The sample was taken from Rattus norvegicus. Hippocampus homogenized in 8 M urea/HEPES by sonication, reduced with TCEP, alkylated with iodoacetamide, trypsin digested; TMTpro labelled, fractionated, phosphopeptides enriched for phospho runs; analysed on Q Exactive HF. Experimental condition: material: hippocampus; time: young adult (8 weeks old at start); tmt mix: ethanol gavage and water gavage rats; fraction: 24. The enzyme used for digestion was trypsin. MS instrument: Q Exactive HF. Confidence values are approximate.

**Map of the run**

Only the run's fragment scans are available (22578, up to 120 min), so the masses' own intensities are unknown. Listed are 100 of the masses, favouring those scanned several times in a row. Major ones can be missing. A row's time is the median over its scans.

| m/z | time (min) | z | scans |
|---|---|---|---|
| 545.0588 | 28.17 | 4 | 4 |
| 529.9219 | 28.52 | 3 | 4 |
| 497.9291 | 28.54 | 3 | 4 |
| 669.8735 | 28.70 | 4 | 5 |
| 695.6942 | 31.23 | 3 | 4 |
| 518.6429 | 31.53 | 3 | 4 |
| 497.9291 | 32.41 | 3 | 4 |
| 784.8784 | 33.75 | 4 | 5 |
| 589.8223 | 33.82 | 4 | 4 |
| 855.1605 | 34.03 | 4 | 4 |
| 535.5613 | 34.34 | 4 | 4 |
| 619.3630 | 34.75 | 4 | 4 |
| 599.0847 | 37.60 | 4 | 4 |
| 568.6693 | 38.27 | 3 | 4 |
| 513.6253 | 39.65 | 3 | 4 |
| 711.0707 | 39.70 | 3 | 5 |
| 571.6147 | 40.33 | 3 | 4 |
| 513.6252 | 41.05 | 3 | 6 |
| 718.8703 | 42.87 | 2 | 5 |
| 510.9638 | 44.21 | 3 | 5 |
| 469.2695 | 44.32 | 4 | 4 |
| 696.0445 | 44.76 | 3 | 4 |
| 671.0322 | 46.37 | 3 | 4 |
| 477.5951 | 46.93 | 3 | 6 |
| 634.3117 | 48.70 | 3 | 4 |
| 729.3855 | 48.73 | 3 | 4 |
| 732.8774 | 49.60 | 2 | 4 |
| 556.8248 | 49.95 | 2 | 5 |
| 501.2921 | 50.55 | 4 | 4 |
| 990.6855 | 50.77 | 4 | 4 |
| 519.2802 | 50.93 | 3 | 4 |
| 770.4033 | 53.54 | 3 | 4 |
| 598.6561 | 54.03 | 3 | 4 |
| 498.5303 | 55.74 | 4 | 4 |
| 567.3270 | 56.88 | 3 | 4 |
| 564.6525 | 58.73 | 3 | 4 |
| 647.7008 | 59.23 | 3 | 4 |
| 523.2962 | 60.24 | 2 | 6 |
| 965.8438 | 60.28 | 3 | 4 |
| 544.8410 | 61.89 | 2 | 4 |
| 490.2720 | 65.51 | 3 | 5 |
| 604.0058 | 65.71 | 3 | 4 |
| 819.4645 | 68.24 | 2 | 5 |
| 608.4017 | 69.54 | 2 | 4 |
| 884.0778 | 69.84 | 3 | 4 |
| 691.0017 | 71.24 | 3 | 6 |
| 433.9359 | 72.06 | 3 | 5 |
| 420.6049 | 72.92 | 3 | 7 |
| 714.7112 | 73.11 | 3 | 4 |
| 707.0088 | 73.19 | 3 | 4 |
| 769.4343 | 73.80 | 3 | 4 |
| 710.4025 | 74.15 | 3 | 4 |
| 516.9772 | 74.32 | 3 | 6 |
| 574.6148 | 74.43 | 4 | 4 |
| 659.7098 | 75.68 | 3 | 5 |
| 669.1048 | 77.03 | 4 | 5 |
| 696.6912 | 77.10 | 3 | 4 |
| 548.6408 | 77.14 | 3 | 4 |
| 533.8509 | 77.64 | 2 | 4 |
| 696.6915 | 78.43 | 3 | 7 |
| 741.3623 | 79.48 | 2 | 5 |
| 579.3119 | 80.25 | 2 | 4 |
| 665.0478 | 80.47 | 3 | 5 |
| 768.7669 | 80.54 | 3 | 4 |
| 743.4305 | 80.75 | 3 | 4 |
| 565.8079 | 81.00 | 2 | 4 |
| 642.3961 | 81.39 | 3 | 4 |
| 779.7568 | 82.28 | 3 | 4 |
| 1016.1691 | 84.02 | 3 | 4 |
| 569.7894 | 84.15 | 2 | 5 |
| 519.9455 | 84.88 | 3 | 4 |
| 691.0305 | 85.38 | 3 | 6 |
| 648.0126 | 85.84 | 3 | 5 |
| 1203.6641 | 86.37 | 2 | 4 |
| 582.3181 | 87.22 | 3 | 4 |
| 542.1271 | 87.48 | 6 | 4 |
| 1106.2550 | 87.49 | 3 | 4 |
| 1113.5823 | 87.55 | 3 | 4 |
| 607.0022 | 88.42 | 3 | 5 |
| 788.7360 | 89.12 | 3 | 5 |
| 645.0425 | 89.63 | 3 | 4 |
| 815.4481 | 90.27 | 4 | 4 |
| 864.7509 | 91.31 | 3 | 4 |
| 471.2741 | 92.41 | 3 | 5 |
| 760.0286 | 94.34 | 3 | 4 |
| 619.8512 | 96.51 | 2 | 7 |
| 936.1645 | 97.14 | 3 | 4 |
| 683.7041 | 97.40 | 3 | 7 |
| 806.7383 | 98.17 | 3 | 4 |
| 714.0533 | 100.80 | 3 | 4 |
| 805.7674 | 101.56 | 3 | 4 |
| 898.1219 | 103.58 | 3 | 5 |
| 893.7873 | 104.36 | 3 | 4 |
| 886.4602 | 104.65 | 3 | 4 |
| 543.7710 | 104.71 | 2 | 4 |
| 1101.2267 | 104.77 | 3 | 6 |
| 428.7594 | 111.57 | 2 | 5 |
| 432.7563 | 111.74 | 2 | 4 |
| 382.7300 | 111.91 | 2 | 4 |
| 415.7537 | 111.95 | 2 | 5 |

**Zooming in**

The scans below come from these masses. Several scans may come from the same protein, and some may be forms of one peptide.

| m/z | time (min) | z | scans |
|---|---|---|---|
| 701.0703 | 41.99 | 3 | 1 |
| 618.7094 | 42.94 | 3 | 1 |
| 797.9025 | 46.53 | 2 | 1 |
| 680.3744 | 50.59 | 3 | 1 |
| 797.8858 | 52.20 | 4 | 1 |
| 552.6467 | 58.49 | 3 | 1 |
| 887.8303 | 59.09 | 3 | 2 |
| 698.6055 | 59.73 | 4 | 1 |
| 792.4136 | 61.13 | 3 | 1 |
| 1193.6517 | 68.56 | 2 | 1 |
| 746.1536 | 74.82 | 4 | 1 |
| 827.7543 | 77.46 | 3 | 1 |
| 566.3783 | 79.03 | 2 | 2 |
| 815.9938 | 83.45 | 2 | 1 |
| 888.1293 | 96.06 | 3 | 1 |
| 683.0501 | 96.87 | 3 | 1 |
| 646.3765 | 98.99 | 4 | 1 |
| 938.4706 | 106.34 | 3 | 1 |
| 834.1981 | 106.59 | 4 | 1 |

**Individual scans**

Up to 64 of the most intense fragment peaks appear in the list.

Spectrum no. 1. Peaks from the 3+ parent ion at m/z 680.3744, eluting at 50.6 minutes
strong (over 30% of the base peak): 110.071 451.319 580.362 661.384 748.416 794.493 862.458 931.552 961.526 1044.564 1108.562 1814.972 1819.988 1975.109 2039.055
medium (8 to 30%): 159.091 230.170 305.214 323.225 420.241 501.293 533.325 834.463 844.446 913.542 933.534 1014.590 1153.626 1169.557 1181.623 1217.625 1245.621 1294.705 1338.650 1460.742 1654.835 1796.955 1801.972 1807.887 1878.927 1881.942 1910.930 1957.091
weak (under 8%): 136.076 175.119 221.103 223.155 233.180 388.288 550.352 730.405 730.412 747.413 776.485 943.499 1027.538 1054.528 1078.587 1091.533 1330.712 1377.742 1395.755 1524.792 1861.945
Potential peptides: {"[+304.2071]-DLQSNVM[+15.9949]HLTEK[+304.2071]": "99%"}
Source protein: ATP-dependent 6-phosphofructokinase, platelet type (Pfkp, P47860)
Marked peaks: 110.071 Imm-H | 305.214 intact tag | 420.241 b1 | 451.319 y1 | 533.325 b2 | 580.362 y2 | 661.384 b3 | 730.405 b4-H2O | 748.416 b4 | 776.485 y4-H2O | 794.493 y4 | 834.463 a5 | 844.446 b5-H2O | 862.458 b5 | 913.542 y5-H2O | 931.552 y5 | 933.534 a6 | 961.526 b6 | 1014.590 y6-CH4SO | 1044.564 b7-CH4SO | 1078.587 y6 | 1091.533 b7-NH3 | 1108.562 b7 | 1181.623 b8-CH4SO | 1217.625 a8 | 1245.621 b8 | 1294.705 b9-CH4SO | 1395.755 b10-CH4SO | 1524.792 b11-CH4SO

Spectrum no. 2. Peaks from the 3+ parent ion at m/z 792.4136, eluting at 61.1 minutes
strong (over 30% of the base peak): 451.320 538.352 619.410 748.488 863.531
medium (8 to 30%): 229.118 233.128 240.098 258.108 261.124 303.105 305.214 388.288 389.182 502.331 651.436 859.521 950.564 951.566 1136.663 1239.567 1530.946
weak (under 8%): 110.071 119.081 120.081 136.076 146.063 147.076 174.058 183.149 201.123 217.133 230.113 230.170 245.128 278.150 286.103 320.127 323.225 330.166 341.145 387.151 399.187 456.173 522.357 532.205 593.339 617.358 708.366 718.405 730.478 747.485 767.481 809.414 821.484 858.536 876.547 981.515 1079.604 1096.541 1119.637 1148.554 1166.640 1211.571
Potential peptides: {"[+42.0106]-MEQTDC[+57.0215]K[+304.2071]PYQPLSK[+304.2071]": "99%"}
Source protein: Teneurin transmembrane protein 1 (Tenm1, A0ABK0LR19)
Marked peaks: 136.076 Imm-Y | 146.063 a1 | 174.058 b1 | 305.214 intact tag | 389.182 int. PYQ | 451.320 y1 | 532.205 b4 | 538.352 y2 | 651.436 y3 | 708.366 int. DC[+57.0215]K[+304.2071] | 730.478 y4-H2O | 748.488 y4 | 809.414 int. TDC[+57.0215]K[+304.2071] | 821.484 int. K[+304.2071]PYQ | 858.536 y5-H2O | 859.521 y5-NH3 | 876.547 y5 | 1119.637 y7-NH3 | 1136.663 y7 | 1211.571 a7 | 1239.567 b7

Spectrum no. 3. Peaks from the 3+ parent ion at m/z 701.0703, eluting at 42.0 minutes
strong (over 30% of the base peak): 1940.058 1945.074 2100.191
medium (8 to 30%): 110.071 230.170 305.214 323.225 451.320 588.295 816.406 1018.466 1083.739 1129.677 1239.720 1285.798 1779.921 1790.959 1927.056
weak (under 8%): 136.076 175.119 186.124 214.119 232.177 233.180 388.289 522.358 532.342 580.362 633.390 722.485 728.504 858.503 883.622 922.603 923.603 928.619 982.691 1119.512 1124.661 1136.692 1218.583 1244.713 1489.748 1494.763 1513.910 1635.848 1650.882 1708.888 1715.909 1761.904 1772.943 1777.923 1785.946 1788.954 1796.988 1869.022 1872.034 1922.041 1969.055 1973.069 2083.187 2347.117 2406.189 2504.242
Potential peptides: {"[+304.2071]-N[-17.0265]GEIDSDTVK[+304.2071]K[+304.2071]": "70%"}
Source protein: ATP-dependent 6-phosphofructokinase, platelet type (Pfkp, P47860), if the peptide is right
Marked peaks: 305.214 intact tag | 451.320 y1 | 588.295 b3 | 816.406 b5 | 883.622 y2 | 982.691 y3 | 1018.466 b7 | 1083.739 y4 | 1119.512 b8 | 1218.583 b9 | 1285.798 y6 | 1513.910 y8 | 1650.882 b10

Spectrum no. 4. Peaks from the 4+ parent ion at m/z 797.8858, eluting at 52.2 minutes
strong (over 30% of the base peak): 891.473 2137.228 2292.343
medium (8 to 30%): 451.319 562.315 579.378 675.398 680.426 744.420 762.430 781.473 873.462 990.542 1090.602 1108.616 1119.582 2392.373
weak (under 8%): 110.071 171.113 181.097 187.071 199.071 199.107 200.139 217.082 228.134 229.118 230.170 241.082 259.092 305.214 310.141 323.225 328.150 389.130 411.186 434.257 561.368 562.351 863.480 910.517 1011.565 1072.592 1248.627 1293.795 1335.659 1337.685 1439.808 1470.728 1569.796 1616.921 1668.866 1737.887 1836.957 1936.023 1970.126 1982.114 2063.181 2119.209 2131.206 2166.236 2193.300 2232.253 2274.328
Potential peptides: {"[+304.2071]-EQLSEVEESGEDSQGGDPTETTQK[+304.2071]": "99%"}
Source protein: Ubiquitin carboxyl-terminal hydrolase 4 (Usp4, B2GUZ1)
Marked peaks: 171.113 int. PT-CO | 181.097 int. PT-H2O | 187.071 int. GE | 199.071 int. SE-H2O | 199.107 int. PT | 217.082 int. SE | 229.118 int. EV | 241.082 int. EE-H2O | 259.092 int. EE | 305.214 intact tag | 310.141 int. PTE-H2O | 328.150 int. PTE | 389.130 int. SGED | 434.257 b1 | 451.319 y1 | 561.368 y2-H2O | 562.315 b2 | 562.351 y2-NH3 | 579.378 y2 | 675.398 b3 | 680.426 y3 | 744.420 b4-H2O | 762.430 b4 | 781.473 y4 | 863.480 a5 | 873.462 b5-H2O | 891.473 b5 | 910.517 y5 | 990.542 b6 | 1011.565 y6 | 1090.602 y7-H2O | 1108.616 y7 | 1119.582 b7 | 1248.627 b8 | 1335.659 b9 | 1337.685 y10

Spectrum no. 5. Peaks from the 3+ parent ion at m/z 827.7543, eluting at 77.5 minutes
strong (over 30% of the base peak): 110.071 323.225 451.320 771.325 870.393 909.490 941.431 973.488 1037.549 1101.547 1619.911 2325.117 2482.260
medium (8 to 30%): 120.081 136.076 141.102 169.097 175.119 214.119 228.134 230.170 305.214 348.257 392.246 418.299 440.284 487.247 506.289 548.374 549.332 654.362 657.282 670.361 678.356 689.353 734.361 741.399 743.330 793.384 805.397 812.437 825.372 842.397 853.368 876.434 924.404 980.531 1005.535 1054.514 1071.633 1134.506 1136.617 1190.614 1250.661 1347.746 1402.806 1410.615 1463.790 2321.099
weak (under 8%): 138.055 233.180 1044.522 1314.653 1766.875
Potential peptides: {"[+304.2071]-SNC[+47.9847]NVAIINVGAPAAGM[+15.9949]NAAVR": "90%"}
Source protein: ATP-dependent 6-phosphofructokinase, platelet type (Pfkp, P47860)
Marked peaks: 175.119 y1 | 228.134 int. VGA | 305.214 intact tag | 392.246 b1 | 440.284 int. IINV | 487.247 y10++ | 506.289 b2 | 657.282 b3 | 670.361 y7-CH4SO | 734.361 y7 | 741.399 y8-CH4SO | 743.330 a4 | 771.325 b4 | 805.397 y8 | 812.437 y9-CH4SO | 842.397 a5 | 853.368 b5-NH3 | 870.393 b5 | 876.434 y9 | 909.490 y10-CH4SO | 924.404 b6-NH3 | 941.431 b6 | 973.488 y10 | 980.531 y11-CH4SO | 1037.549 y12-CH4SO | 1044.522 y11 | 1054.514 b7 | 1101.547 y12 | 1136.617 y13-CH4SO | 1250.661 y14-CH4SO | 1314.653 y14

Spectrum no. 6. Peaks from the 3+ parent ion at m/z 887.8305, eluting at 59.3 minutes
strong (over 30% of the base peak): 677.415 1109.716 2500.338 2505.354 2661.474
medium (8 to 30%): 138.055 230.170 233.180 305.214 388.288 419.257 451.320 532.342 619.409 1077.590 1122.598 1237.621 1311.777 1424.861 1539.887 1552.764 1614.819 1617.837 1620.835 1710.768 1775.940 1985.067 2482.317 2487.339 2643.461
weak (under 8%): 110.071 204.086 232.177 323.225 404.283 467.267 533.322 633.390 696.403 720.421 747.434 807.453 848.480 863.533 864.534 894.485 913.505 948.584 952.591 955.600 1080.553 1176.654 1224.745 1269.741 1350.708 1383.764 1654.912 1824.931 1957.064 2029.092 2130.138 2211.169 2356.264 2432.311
Potential peptides: {"[+304.2071]-NLTSSSLN[+0.9840]DISDK[+304.2071]PEK[+304.2071]": "99%"}
Source protein: Electrogenic sodium bicarbonate cotransporter 1 (Slc4a4, Q9JI66)
Marked peaks: 305.214 intact tag | 419.257 b1 | 451.320 y1 | 532.342 b2 | 633.390 b3 | 677.415 y3 | 720.421 b4 | 807.453 b5 | 894.485 b6 | 1109.716 y4 | 1122.598 b8 | 1224.745 y5 | 1237.621 b9 | 1311.777 y6 | 1350.708 b10 | 1424.861 y7 | 1539.887 y8 | 1552.764 b12 | 1654.912 y9 | 1957.064 a13 | 1985.067 b13 | 2029.092 y13 | 2130.138 y14 | 2211.169 b15 | 2661.474 p

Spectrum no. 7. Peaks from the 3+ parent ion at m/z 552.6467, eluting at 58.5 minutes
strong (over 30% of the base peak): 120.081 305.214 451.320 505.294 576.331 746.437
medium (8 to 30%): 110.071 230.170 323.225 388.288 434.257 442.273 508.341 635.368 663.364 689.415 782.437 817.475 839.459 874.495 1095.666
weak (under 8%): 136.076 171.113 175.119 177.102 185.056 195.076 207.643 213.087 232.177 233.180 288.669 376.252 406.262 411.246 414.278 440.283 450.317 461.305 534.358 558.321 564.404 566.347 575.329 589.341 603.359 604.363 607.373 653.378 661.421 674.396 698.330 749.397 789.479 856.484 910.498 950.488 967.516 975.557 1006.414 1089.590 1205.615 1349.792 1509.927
Potential peptides: {"[+304.2071]-EAALGAGFS[-18.0106]DK[+304.2071]": "85%"}
Source protein: Trifunctional enzyme subunit beta, mitochondrial (Hadhb, Q60587)
Marked peaks: 120.081 Imm-F | 171.113 int. LG | 185.056 int. S[-18.0106]D | 305.214 intact tag | 406.262 a1 | 434.257 b1 | 451.320 y1 | 505.294 b2 | 558.321 b3-H2O | 566.347 y2 | 576.331 b3 | 635.368 y3 | 661.421 a4 | 689.415 b4 | 746.437 b5 | 782.437 y4 | 789.479 a6 | 817.475 b6 | 839.459 y5 | 856.484 b7-H2O | 874.495 b7 | 910.498 y6 | 950.488 y7-NH3 | 967.516 y7 | 1205.615 b10

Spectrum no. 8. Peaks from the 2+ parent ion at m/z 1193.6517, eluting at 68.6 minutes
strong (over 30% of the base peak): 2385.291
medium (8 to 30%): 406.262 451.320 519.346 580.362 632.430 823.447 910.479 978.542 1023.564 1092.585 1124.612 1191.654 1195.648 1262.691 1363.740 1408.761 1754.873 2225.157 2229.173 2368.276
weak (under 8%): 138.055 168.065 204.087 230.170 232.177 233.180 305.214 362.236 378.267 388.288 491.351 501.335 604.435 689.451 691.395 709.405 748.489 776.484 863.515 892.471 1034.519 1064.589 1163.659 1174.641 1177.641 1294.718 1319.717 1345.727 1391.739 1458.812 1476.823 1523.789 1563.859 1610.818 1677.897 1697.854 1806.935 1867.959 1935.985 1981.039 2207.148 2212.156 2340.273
Potential peptides: {"[+304.2071]-TILGSSDNVATLSNEEK[+304.2071]": "99%"}
Source protein: Family with sequence similarity 169, member A (Fam169a, A0A8I6G2A6)
Marked peaks: 305.214 intact tag | 378.267 a1 | 406.262 b1 | 451.320 y1 | 491.351 a2 | 501.335 b2-H2O | 519.346 b2 | 580.362 y2 | 604.435 a3 | 632.430 b3 | 689.451 b4 | 691.395 y3-H2O | 709.405 y3 | 748.489 a5 | 776.484 b5 | 823.447 y4 | 863.515 b6 | 892.471 y5-H2O | 910.479 y5 | 978.542 b7 | 1023.564 y6 | 1064.589 a8 | 1092.585 b8 | 1124.612 y7 | 1163.659 a9 | 1177.641 y8-H2O | 1191.654 b9 | 1195.648 y8 | 1262.691 b10 | 1294.718 y9 | 1345.727 b11-H2O | 1363.740 b11 | 1391.739 y10-NH3 | 1408.761 y10 | 1458.812 b12-H2O | 1476.823 b12 | 1523.789 y11 | 1563.859 b13 | 1610.818 y12 | 1677.897 b14 | 1697.854 y13 | 1754.873 y14 | 1806.935 b15 | 1867.959 y15 | 1935.985 b16 | 1981.039 y16

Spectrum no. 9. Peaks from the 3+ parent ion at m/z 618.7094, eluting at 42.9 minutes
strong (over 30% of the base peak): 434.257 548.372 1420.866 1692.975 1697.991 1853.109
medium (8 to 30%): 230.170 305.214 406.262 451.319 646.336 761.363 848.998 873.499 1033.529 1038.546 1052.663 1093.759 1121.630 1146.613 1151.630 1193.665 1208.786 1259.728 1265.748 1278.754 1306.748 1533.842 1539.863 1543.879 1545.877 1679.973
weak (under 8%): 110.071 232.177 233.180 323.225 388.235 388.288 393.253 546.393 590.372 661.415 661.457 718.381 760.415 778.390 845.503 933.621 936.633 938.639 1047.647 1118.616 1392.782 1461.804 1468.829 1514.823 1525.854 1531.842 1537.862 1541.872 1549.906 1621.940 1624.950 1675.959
Potential peptides: {"[+304.2071]-EPDDK[+304.2071]IPK[+304.2071]": "99%"}
Source protein: ATP-dependent 6-phosphofructokinase, platelet type (Pfkp, P47860)
Marked peaks: 305.214 intact tag | 406.262 a1 | 434.257 b1 | 451.319 y1 | 548.372 y2 | 646.336 b3 | 661.415 int. DK[+304.2071]I | 661.457 y3 | 760.415 int. PDDK[+304.2071] | 761.363 b4 | 873.499 int. PDDK[+304.2071]I | 1093.759 y4 | 1193.665 b5 | 1208.786 y5 | 1278.754 a6 | 1306.748 b6 | 1420.866 y7

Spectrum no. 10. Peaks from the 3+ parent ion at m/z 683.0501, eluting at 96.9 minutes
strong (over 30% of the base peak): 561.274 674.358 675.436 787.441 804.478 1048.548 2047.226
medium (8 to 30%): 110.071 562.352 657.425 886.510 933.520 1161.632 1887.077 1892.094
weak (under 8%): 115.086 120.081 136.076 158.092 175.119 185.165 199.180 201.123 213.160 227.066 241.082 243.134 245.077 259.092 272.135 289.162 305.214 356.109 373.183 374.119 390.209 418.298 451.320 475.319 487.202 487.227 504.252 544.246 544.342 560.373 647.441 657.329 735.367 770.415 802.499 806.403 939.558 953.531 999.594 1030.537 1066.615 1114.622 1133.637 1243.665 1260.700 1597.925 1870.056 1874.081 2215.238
Potential peptides: {"[+304.2071]-LGSLEEDLVLIGNTGGR": "99%"}
Source protein: Teneurin transmembrane protein 1 (Tenm1, A0ABK0LR19)
Marked peaks: 158.092 y1-NH3 | 175.119 y1 | 185.165 int. LV-CO | 201.123 int. SL | 213.160 int. LV | 227.066 int. ED-H2O | 241.082 int. EE-H2O | 243.134 int. LE | 245.077 int. ED | 259.092 int. EE | 272.135 y3-NH3 | 289.162 y3 | 305.214 intact tag | 356.109 int. EED-H2O | 373.183 y4-NH3 | 374.119 int. EED | 390.209 y4 | 418.298 b1 | 475.319 b2 | 487.202 int. LEED | 487.227 y5-NH3 | 504.252 y5 | 544.246 y6-NH3 | 544.342 b3-H2O | 561.274 y6 | 562.352 b3 | 647.441 a4 | 657.329 y7-NH3 | 657.425 b4-H2O | 674.358 y7 | 675.436 b4 | 770.415 y8-NH3 | 787.441 y8 | 804.478 b5 | 886.510 y9 | 933.520 b6 | 999.594 y10 | 1030.537 b7-H2O | 1048.548 b7 | 1114.622 y11 | 1133.637 a8 | 1161.632 b8 | 1243.665 y12 | 1260.700 b9

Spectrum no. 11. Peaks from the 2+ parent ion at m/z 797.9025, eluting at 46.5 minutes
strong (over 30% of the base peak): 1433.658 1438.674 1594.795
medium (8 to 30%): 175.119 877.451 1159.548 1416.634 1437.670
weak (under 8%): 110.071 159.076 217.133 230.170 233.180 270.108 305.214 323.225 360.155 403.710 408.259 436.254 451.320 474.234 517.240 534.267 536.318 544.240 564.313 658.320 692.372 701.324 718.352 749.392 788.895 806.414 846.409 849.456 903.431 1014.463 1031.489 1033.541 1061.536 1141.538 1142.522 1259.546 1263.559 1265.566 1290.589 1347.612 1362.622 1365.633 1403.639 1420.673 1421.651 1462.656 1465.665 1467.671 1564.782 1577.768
Potential peptides: {"[+304.2071]-MQQGGAPSPFDR": "99%"}
Source protein: ATP-dependent 6-phosphofructokinase, platelet type (Pfkp, P47860)
Marked peaks: 175.119 y1 | 305.214 intact tag | 360.155 int. PFD | 408.259 a1 | 436.254 b1 | 517.240 y4-NH3 | 534.267 y4 | 536.318 a2 | 544.240 int. PSPFD | 564.313 b2 | 692.372 b3 | 701.324 y6-NH3 | 718.352 y6 | 749.392 b4 | 788.895 p-H2O++ | 806.414 b5 | 846.409 y8 | 849.456 a6 | 877.451 b6 | 903.431 y9 | 1014.463 y10-NH3 | 1031.489 y10 | 1033.541 a8 | 1061.536 b8 | 1141.538 y11-H2O | 1142.522 y11-NH3 | 1159.548 y11 | 1420.673 b11 | 1594.795 p

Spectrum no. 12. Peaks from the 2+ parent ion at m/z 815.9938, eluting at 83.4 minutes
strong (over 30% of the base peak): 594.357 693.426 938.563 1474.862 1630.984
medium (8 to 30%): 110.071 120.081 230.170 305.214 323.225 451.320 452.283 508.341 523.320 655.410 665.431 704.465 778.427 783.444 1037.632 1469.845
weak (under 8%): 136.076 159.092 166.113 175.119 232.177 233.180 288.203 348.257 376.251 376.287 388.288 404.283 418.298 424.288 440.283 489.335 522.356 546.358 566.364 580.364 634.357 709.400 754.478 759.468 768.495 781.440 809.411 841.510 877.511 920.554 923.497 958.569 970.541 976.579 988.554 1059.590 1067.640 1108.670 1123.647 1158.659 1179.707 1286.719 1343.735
Potential peptides: {"[+304.2071]-FAAVPSVFGK[+304.2071]": "99%"}
Source protein: Teneurin transmembrane protein 1 (Tenm1, A0ABK0LR19)
Marked peaks: 120.081 Imm-F | 305.214 intact tag | 424.288 a1 | 451.320 y1 | 452.283 b1 | 508.341 y2 | 523.320 b2 | 566.364 a3 | 594.357 b3 | 655.410 y3 | 665.431 a4 | 693.426 b4 | 754.478 y4 | 841.510 y5 | 877.511 b6 | 920.554 y6-H2O | 938.563 y6 | 958.569 b7-H2O | 976.579 b7 | 1037.632 y7 | 1108.670 y8 | 1123.647 b8 | 1179.707 y9 | 1630.984 p

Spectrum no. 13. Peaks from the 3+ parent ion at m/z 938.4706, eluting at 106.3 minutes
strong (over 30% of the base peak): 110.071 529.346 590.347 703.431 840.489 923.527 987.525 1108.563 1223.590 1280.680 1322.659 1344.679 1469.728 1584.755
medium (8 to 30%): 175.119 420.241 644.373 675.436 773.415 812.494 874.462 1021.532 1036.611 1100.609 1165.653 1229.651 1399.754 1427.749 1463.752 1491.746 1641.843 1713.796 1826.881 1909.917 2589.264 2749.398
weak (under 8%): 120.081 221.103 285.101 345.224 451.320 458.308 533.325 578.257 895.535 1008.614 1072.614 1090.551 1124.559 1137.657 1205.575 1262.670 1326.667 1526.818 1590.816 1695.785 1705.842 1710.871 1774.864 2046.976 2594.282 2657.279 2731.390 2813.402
Potential peptides: {"[+304.2071]-DLGLHM[+15.9949]LEDFVDSFTEDALGLR": "99%"}
Source protein: Family with sequence similarity 169, member A (Fam169a, A0A8I6G2A6)
Marked peaks: 110.071 Imm-H | 120.081 Imm-F | 175.119 y1 | 285.101 int. HM[+15.9949] | 345.224 y3 | 420.241 b1 | 458.308 y4 | 529.346 y5 | 533.325 b2 | 590.347 b3 | 644.373 y6 | 675.436 a4 | 703.431 b4 | 773.415 y7 | 812.494 a5 | 840.489 b5 | 874.462 y8 | 923.527 b6-CH4SO | 987.525 b6 | 1021.532 y9 | 1036.611 b7-CH4SO | 1072.614 a7 | 1090.551 y10-H2O | 1100.609 b7 | 1108.563 y10 | 1165.653 b8-CH4SO | 1205.575 y11-H2O | 1223.590 y11 | 1229.651 b8 | 1280.680 b9-CH4SO | 1322.659 y12 | 1326.667 b9-H2O | 1344.679 b9 | 1427.749 b10-CH4SO | 1463.752 a10 | 1469.728 y13 | 1491.746 b10 | 1526.818 b11-CH4SO | 1584.755 y14 | 1590.816 b11 | 1641.843 b12-CH4SO | 1695.785 y15-H2O | 1705.842 b12 | 1713.796 y15 | 1774.864 b13-H2O | 1826.881 y16 | 1909.917 y17-CH4SO | 2046.976 y18-CH4SO | 2813.402 p

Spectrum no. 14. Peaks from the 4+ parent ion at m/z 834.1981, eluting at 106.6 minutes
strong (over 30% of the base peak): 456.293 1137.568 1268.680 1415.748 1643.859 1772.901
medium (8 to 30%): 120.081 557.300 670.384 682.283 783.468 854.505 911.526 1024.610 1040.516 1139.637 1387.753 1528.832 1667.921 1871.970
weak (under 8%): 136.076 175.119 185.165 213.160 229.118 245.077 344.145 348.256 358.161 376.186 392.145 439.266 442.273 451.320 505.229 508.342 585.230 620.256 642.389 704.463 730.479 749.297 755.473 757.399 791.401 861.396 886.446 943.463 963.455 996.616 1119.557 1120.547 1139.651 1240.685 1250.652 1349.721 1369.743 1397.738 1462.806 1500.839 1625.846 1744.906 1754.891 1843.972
Potential peptides: {"[+304.2071]-HDLIAGIDEFLDEVIVLPPGEWDPAIR": "99%"}
Source protein: Electrogenic sodium bicarbonate cotransporter 1 (Slc4a4, Q9JI66)
Marked peaks: 120.081 Imm-F | 175.119 y1 | 185.165 int. VI-CO | 213.160 int. VI | 229.118 int. DL | 245.077 int. DE | 344.145 int. DEV | 358.161 int. IDE | 376.186 int. FLD | 392.145 int. DEF | 439.266 y4-NH3 | 442.273 b1 | 456.293 y4 | 505.229 int. IDEF | 557.300 b2 | 585.230 int. PGEWD | 642.389 a3 | 670.384 b3 | 682.283 int. PPGEWD | 755.473 a4 | 757.399 y6 | 783.468 b4 | 854.505 b5 | 886.446 y7 | 911.526 b6 | 943.463 y8 | 996.616 a7 | 1024.610 b7 | 1040.516 y9 | 1119.557 y10-H2O | 1120.547 y10-NH3 | 1137.568 y10 | 1139.637 b8 | 1240.685 a9 | 1250.652 y11 | 1268.680 b9 | 1349.721 y12 | 1387.753 a10 | 1397.738 b10-H2O | 1415.748 b10 | 1462.806 y13 | 1500.839 a11 | 1528.832 b11 | 1625.846 b12-H2O | 1643.859 b12 | 1744.906 a13 | 1754.891 b13-H2O | 1772.901 b13 | 1843.972 a14 | 1871.970 b14

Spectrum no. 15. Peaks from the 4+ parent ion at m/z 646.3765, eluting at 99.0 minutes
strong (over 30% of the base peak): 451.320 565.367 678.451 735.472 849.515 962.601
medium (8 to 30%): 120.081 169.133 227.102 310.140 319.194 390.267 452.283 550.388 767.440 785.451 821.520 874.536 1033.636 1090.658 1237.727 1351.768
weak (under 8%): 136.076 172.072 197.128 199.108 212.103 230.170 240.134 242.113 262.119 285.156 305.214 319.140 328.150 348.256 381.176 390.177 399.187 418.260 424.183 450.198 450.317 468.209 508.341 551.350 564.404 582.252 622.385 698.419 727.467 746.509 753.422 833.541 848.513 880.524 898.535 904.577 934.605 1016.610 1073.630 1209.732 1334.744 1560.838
Potential peptides: {"[+304.2071]-FLLGNLAGFNPETASVPVK[+304.2071]": "99%"}
Source protein: Isoleucine--tRNA ligase, mitochondrial (Iars2, A0A0G2K261)
Marked peaks: 120.081 Imm-F | 169.133 int. VP-CO | 172.072 int. GN | 197.128 int. VP | 199.108 int. PE-CO | 212.103 int. NP | 227.102 int. PE | 262.119 int. FN | 285.156 int. LGN | 305.214 intact tag | 310.140 int. PET-H2O | 319.140 int. GFN | 328.150 int. PET | 390.177 int. AGFN | 399.187 int. PETA | 451.320 y1 | 452.283 b1 | 550.388 y2 | 565.367 b2 | 678.451 b3 | 735.472 b4 | 746.509 y4 | 821.520 a5 | 833.541 y5 | 849.515 b5 | 904.577 y6 | 934.605 a6 | 962.601 b6 | 1016.610 b7-NH3 | 1033.636 b7 | 1073.630 b8-NH3 | 1090.658 b8 | 1209.732 a9 | 1237.727 b9 | 1334.744 b10-NH3 | 1351.768 b10 | 1560.838 b12-NH3

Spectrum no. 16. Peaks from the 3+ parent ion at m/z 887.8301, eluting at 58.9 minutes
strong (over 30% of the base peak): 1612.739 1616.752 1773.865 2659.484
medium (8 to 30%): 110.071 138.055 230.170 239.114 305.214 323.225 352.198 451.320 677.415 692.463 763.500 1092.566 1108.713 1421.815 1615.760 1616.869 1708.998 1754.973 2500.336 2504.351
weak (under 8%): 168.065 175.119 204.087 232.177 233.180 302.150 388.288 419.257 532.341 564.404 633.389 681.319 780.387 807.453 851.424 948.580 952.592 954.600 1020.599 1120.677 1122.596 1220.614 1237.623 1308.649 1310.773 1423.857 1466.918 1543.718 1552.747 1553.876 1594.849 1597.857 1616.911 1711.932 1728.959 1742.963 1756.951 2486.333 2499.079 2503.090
Same precursor as scan 6 and at about the same time. Shared peaks include scan 6's b1, b2, b3, b5, b8, b9, y1 and y3.
Potential peptides: {"[+304.2071]-NLTSSSLN[+0.9840]DISDK[+304.2071]PEK[+304.2071]": "85%"}
Source protein: Electrogenic sodium bicarbonate cotransporter 1 (Slc4a4, Q9JI66)
Marked peaks: 305.214 intact tag | 419.257 b1 | 451.320 y1 | 532.341 b2 | 633.389 b3 | 677.415 y3 | 807.453 b5 | 1122.596 b8 | 1237.623 b9

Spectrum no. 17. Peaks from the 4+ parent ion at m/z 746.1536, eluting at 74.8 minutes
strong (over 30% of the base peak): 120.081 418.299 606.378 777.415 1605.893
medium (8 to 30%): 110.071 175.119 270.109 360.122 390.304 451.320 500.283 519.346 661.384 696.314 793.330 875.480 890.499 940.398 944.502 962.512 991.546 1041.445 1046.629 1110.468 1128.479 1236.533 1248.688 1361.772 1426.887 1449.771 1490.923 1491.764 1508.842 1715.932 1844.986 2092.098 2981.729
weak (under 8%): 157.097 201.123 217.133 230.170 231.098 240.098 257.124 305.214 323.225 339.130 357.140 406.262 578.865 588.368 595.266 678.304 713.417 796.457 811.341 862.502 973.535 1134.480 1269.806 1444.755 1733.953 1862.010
Potential peptides: {"[+304.2071]-IPM[+15.9949]DITEQQPFLSDNK[+304.2071]PLDR": "99%"}
Source protein: Electrogenic sodium bicarbonate cotransporter 1 (Slc4a4, Q9JI66)
Marked peaks: 120.081 Imm-F | 175.119 y1 | 201.123 int. LS | 231.098 int. TE | 257.124 int. QQ | 305.214 intact tag | 360.122 int. PM[+15.9949]D | 390.304 a1 | 418.299 b1 | 500.283 y4 | 713.417 b4-CH4SO | 777.415 b4 | 862.502 a5 | 890.499 b5 | 973.535 b6-H2O | 991.546 b6 | 1046.629 y6 | 1248.688 y8 | 1361.772 y9 | 1508.842 y10 | 1605.893 y11 | 1733.953 y12 | 1844.986 y13-NH3 | 1862.010 y13 | 2092.098 y15

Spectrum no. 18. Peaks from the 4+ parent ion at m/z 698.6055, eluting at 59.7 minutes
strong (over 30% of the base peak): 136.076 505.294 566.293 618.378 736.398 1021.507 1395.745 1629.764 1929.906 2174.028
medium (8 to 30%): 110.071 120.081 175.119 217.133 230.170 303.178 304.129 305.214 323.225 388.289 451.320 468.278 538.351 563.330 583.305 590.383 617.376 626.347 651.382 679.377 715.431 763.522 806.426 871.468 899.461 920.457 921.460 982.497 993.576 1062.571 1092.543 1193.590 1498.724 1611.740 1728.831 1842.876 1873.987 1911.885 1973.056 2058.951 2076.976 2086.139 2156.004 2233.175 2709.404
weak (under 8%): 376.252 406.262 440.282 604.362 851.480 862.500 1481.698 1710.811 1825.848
Potential peptides: {"[+304.2071]-AEIPFSNVMTC[+57.0215]EDDDK[+304.2071]RR": "99%"}
Source protein: Adenylate cyclase type 1 (Adcy1, A0ABK0LB28)
Marked peaks: 120.081 Imm-F | 175.119 y1 | 305.214 intact tag | 376.252 b1 | 505.294 b2 | 590.383 a3 | 618.378 b3 | 715.431 b4 | 763.522 y3 | 862.500 b5 | 993.576 y5 | 1481.698 y9-NH3 | 1498.724 y9 | 1611.740 y10-H2O | 1629.764 y10 | 1710.811 y11-H2O | 1728.831 y11 | 1825.848 y12-NH3 | 1842.876 y12 | 1911.885 y13-H2O | 1929.906 y13 | 2058.951 y14-H2O | 2076.976 y14 | 2156.004 y15-H2O | 2174.028 y15

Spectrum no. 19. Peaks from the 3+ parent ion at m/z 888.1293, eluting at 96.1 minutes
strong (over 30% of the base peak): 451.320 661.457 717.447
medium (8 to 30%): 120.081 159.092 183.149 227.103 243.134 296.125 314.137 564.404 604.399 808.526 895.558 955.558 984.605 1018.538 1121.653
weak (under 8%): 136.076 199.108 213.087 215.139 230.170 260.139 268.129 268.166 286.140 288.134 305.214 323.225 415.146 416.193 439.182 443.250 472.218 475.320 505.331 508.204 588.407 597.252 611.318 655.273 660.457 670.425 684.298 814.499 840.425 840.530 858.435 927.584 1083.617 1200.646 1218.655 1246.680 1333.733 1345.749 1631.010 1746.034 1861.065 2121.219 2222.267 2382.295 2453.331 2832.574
Potential peptides: {"LEVTWQTPSTWPDPESFPLK[+304.2071]": "99%"}
Source protein: Ciliary neurotrophic factor receptor subunit alpha (Cntfr, Q08406)
Marked peaks: 120.081 Imm-F | 159.092 Imm-W | 199.108 int. TP | 213.087 int. PD | 215.139 a2 | 227.103 int. PE | 243.134 b2 | 260.139 int. TW-CO | 268.129 int. TPS-H2O | 286.140 int. TPS | 288.134 int. TW | 296.125 int. PES-H2O | 305.214 intact tag | 314.137 int. PES | 416.193 int. TWQ | 439.182 int. PDPE | 443.250 b4 | 451.320 y1 | 472.218 int. PSTW | 564.404 y2 | 611.318 b5-H2O | 661.457 y3 | 684.298 int. PSTWPD | 808.526 y4 | 840.425 b7-H2O | 858.435 b7 | 895.558 y5 | 1121.653 y7 | 1333.733 y9

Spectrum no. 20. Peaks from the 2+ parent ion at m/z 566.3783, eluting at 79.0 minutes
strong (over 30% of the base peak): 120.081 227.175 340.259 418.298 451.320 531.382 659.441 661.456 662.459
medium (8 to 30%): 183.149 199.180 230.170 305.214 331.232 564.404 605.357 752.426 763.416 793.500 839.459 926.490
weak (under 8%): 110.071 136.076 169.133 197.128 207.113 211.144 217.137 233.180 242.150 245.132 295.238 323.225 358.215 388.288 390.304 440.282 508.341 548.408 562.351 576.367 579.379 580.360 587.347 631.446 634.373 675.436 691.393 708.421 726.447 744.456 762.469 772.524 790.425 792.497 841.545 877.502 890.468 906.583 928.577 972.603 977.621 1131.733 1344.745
Potential peptides: {"LLLMPLK[+304.2071]": "95%"}
Source protein: Electrogenic sodium bicarbonate cotransporter 1 (Slc4a4, Q9JI66)
Marked peaks: 199.180 a2 | 227.175 b2 | 305.214 intact tag | 340.259 b3 | 358.215 int. LLM | 451.320 y1 | 564.404 y2 | 661.456 y3 | 792.497 y4

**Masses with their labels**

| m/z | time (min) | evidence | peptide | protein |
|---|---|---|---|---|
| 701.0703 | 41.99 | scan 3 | [+304.2071]-N[-17.0265]GEIDSDTVK[+304.2071]K[+304.2071] (uncertain) | Pfkp, if the peptide is right |
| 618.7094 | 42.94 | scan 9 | [+304.2071]-EPDDK[+304.2071]IPK[+304.2071] | Pfkp |
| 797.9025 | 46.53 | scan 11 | [+304.2071]-MQQGGAPSPFDR | Pfkp |
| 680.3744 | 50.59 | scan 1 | [+304.2071]-DLQSNVM[+15.9949]HLTEK[+304.2071] | Pfkp |
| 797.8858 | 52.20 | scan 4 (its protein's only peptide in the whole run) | [+304.2071]-EQLSEVEESGEDSQGGDPTETTQK[+304.2071] | Usp4 (rests on one peptide) |
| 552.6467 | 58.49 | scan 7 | [+304.2071]-EAALGAGFS[-18.0106]DK[+304.2071] | Hadhb |
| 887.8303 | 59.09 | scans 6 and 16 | [+304.2071]-NLTSSSLN[+0.9840]DISDK[+304.2071]PEK[+304.2071] | Slc4a4 |
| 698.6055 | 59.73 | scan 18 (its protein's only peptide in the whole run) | [+304.2071]-AEIPFSNVMTC[+57.0215]EDDDK[+304.2071]RR | Adcy1 (rests on one peptide) |
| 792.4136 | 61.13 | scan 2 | [+42.0106]-MEQTDC[+57.0215]K[+304.2071]PYQPLSK[+304.2071] | Tenm1 |
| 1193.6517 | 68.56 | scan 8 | [+304.2071]-TILGSSDNVATLSNEEK[+304.2071] | Fam169a |
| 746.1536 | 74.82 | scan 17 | [+304.2071]-IPM[+15.9949]DITEQQPFLSDNK[+304.2071]PLDR | Slc4a4 |
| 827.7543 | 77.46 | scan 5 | [+304.2071]-SNC[+47.9847]NVAIINVGAPAAGM[+15.9949]NAAVR | Pfkp |
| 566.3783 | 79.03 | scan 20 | LLLMPLK[+304.2071] | Slc4a4 |
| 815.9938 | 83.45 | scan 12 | [+304.2071]-FAAVPSVFGK[+304.2071] | Tenm1 |
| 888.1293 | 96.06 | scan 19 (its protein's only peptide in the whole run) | LEVTWQTPSTWPDPESFPLK[+304.2071] | Cntfr (rests on one peptide) |
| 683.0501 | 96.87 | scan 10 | [+304.2071]-LGSLEEDLVLIGNTGGR | Tenm1 |
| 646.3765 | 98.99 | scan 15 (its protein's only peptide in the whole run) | [+304.2071]-FLLGNLAGFNPETASVPVK[+304.2071] | Iars2 (rests on one peptide) |
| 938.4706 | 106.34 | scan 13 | [+304.2071]-DLGLHM[+15.9949]LEDFVDSFTEDALGLR | Fam169a |
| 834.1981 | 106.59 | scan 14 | [+304.2071]-HDLIAGIDEFLDEVIVLPPGEWDPAIR | Slc4a4 |

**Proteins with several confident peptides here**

- Scans 1, 5, 9 and 11: 4 peptides of ATP-dependent 6-phosphofructokinase, platelet type (Pfkp, P47860). These scans cover residues 401-430, 614-625 and 672-683 of its 788 residues. Scan 3 may belong here too.
- Scans 2, 10 and 12: 3 peptides of Teneurin transmembrane protein 1 (Tenm1, A0ABK0LR19). These scans cover residues 1-14, 2551-2560 and 2614-2630 of its 2761 residues.
- Scans 6, 14, 16, 17 and 20: 4 peptides of Electrogenic sodium bicarbonate cotransporter 1 (Slc4a4, Q9JI66). These scans cover residues 252-267, 364-390, 928-934 and 1047-1066 of its 1079 residues.
- Scans 8 and 13: 2 peptides of Family with sequence similarity 169, member A (Fam169a, A0A8I6G2A6). These scans cover residues 196-217 and 520-536 of its 666 residues.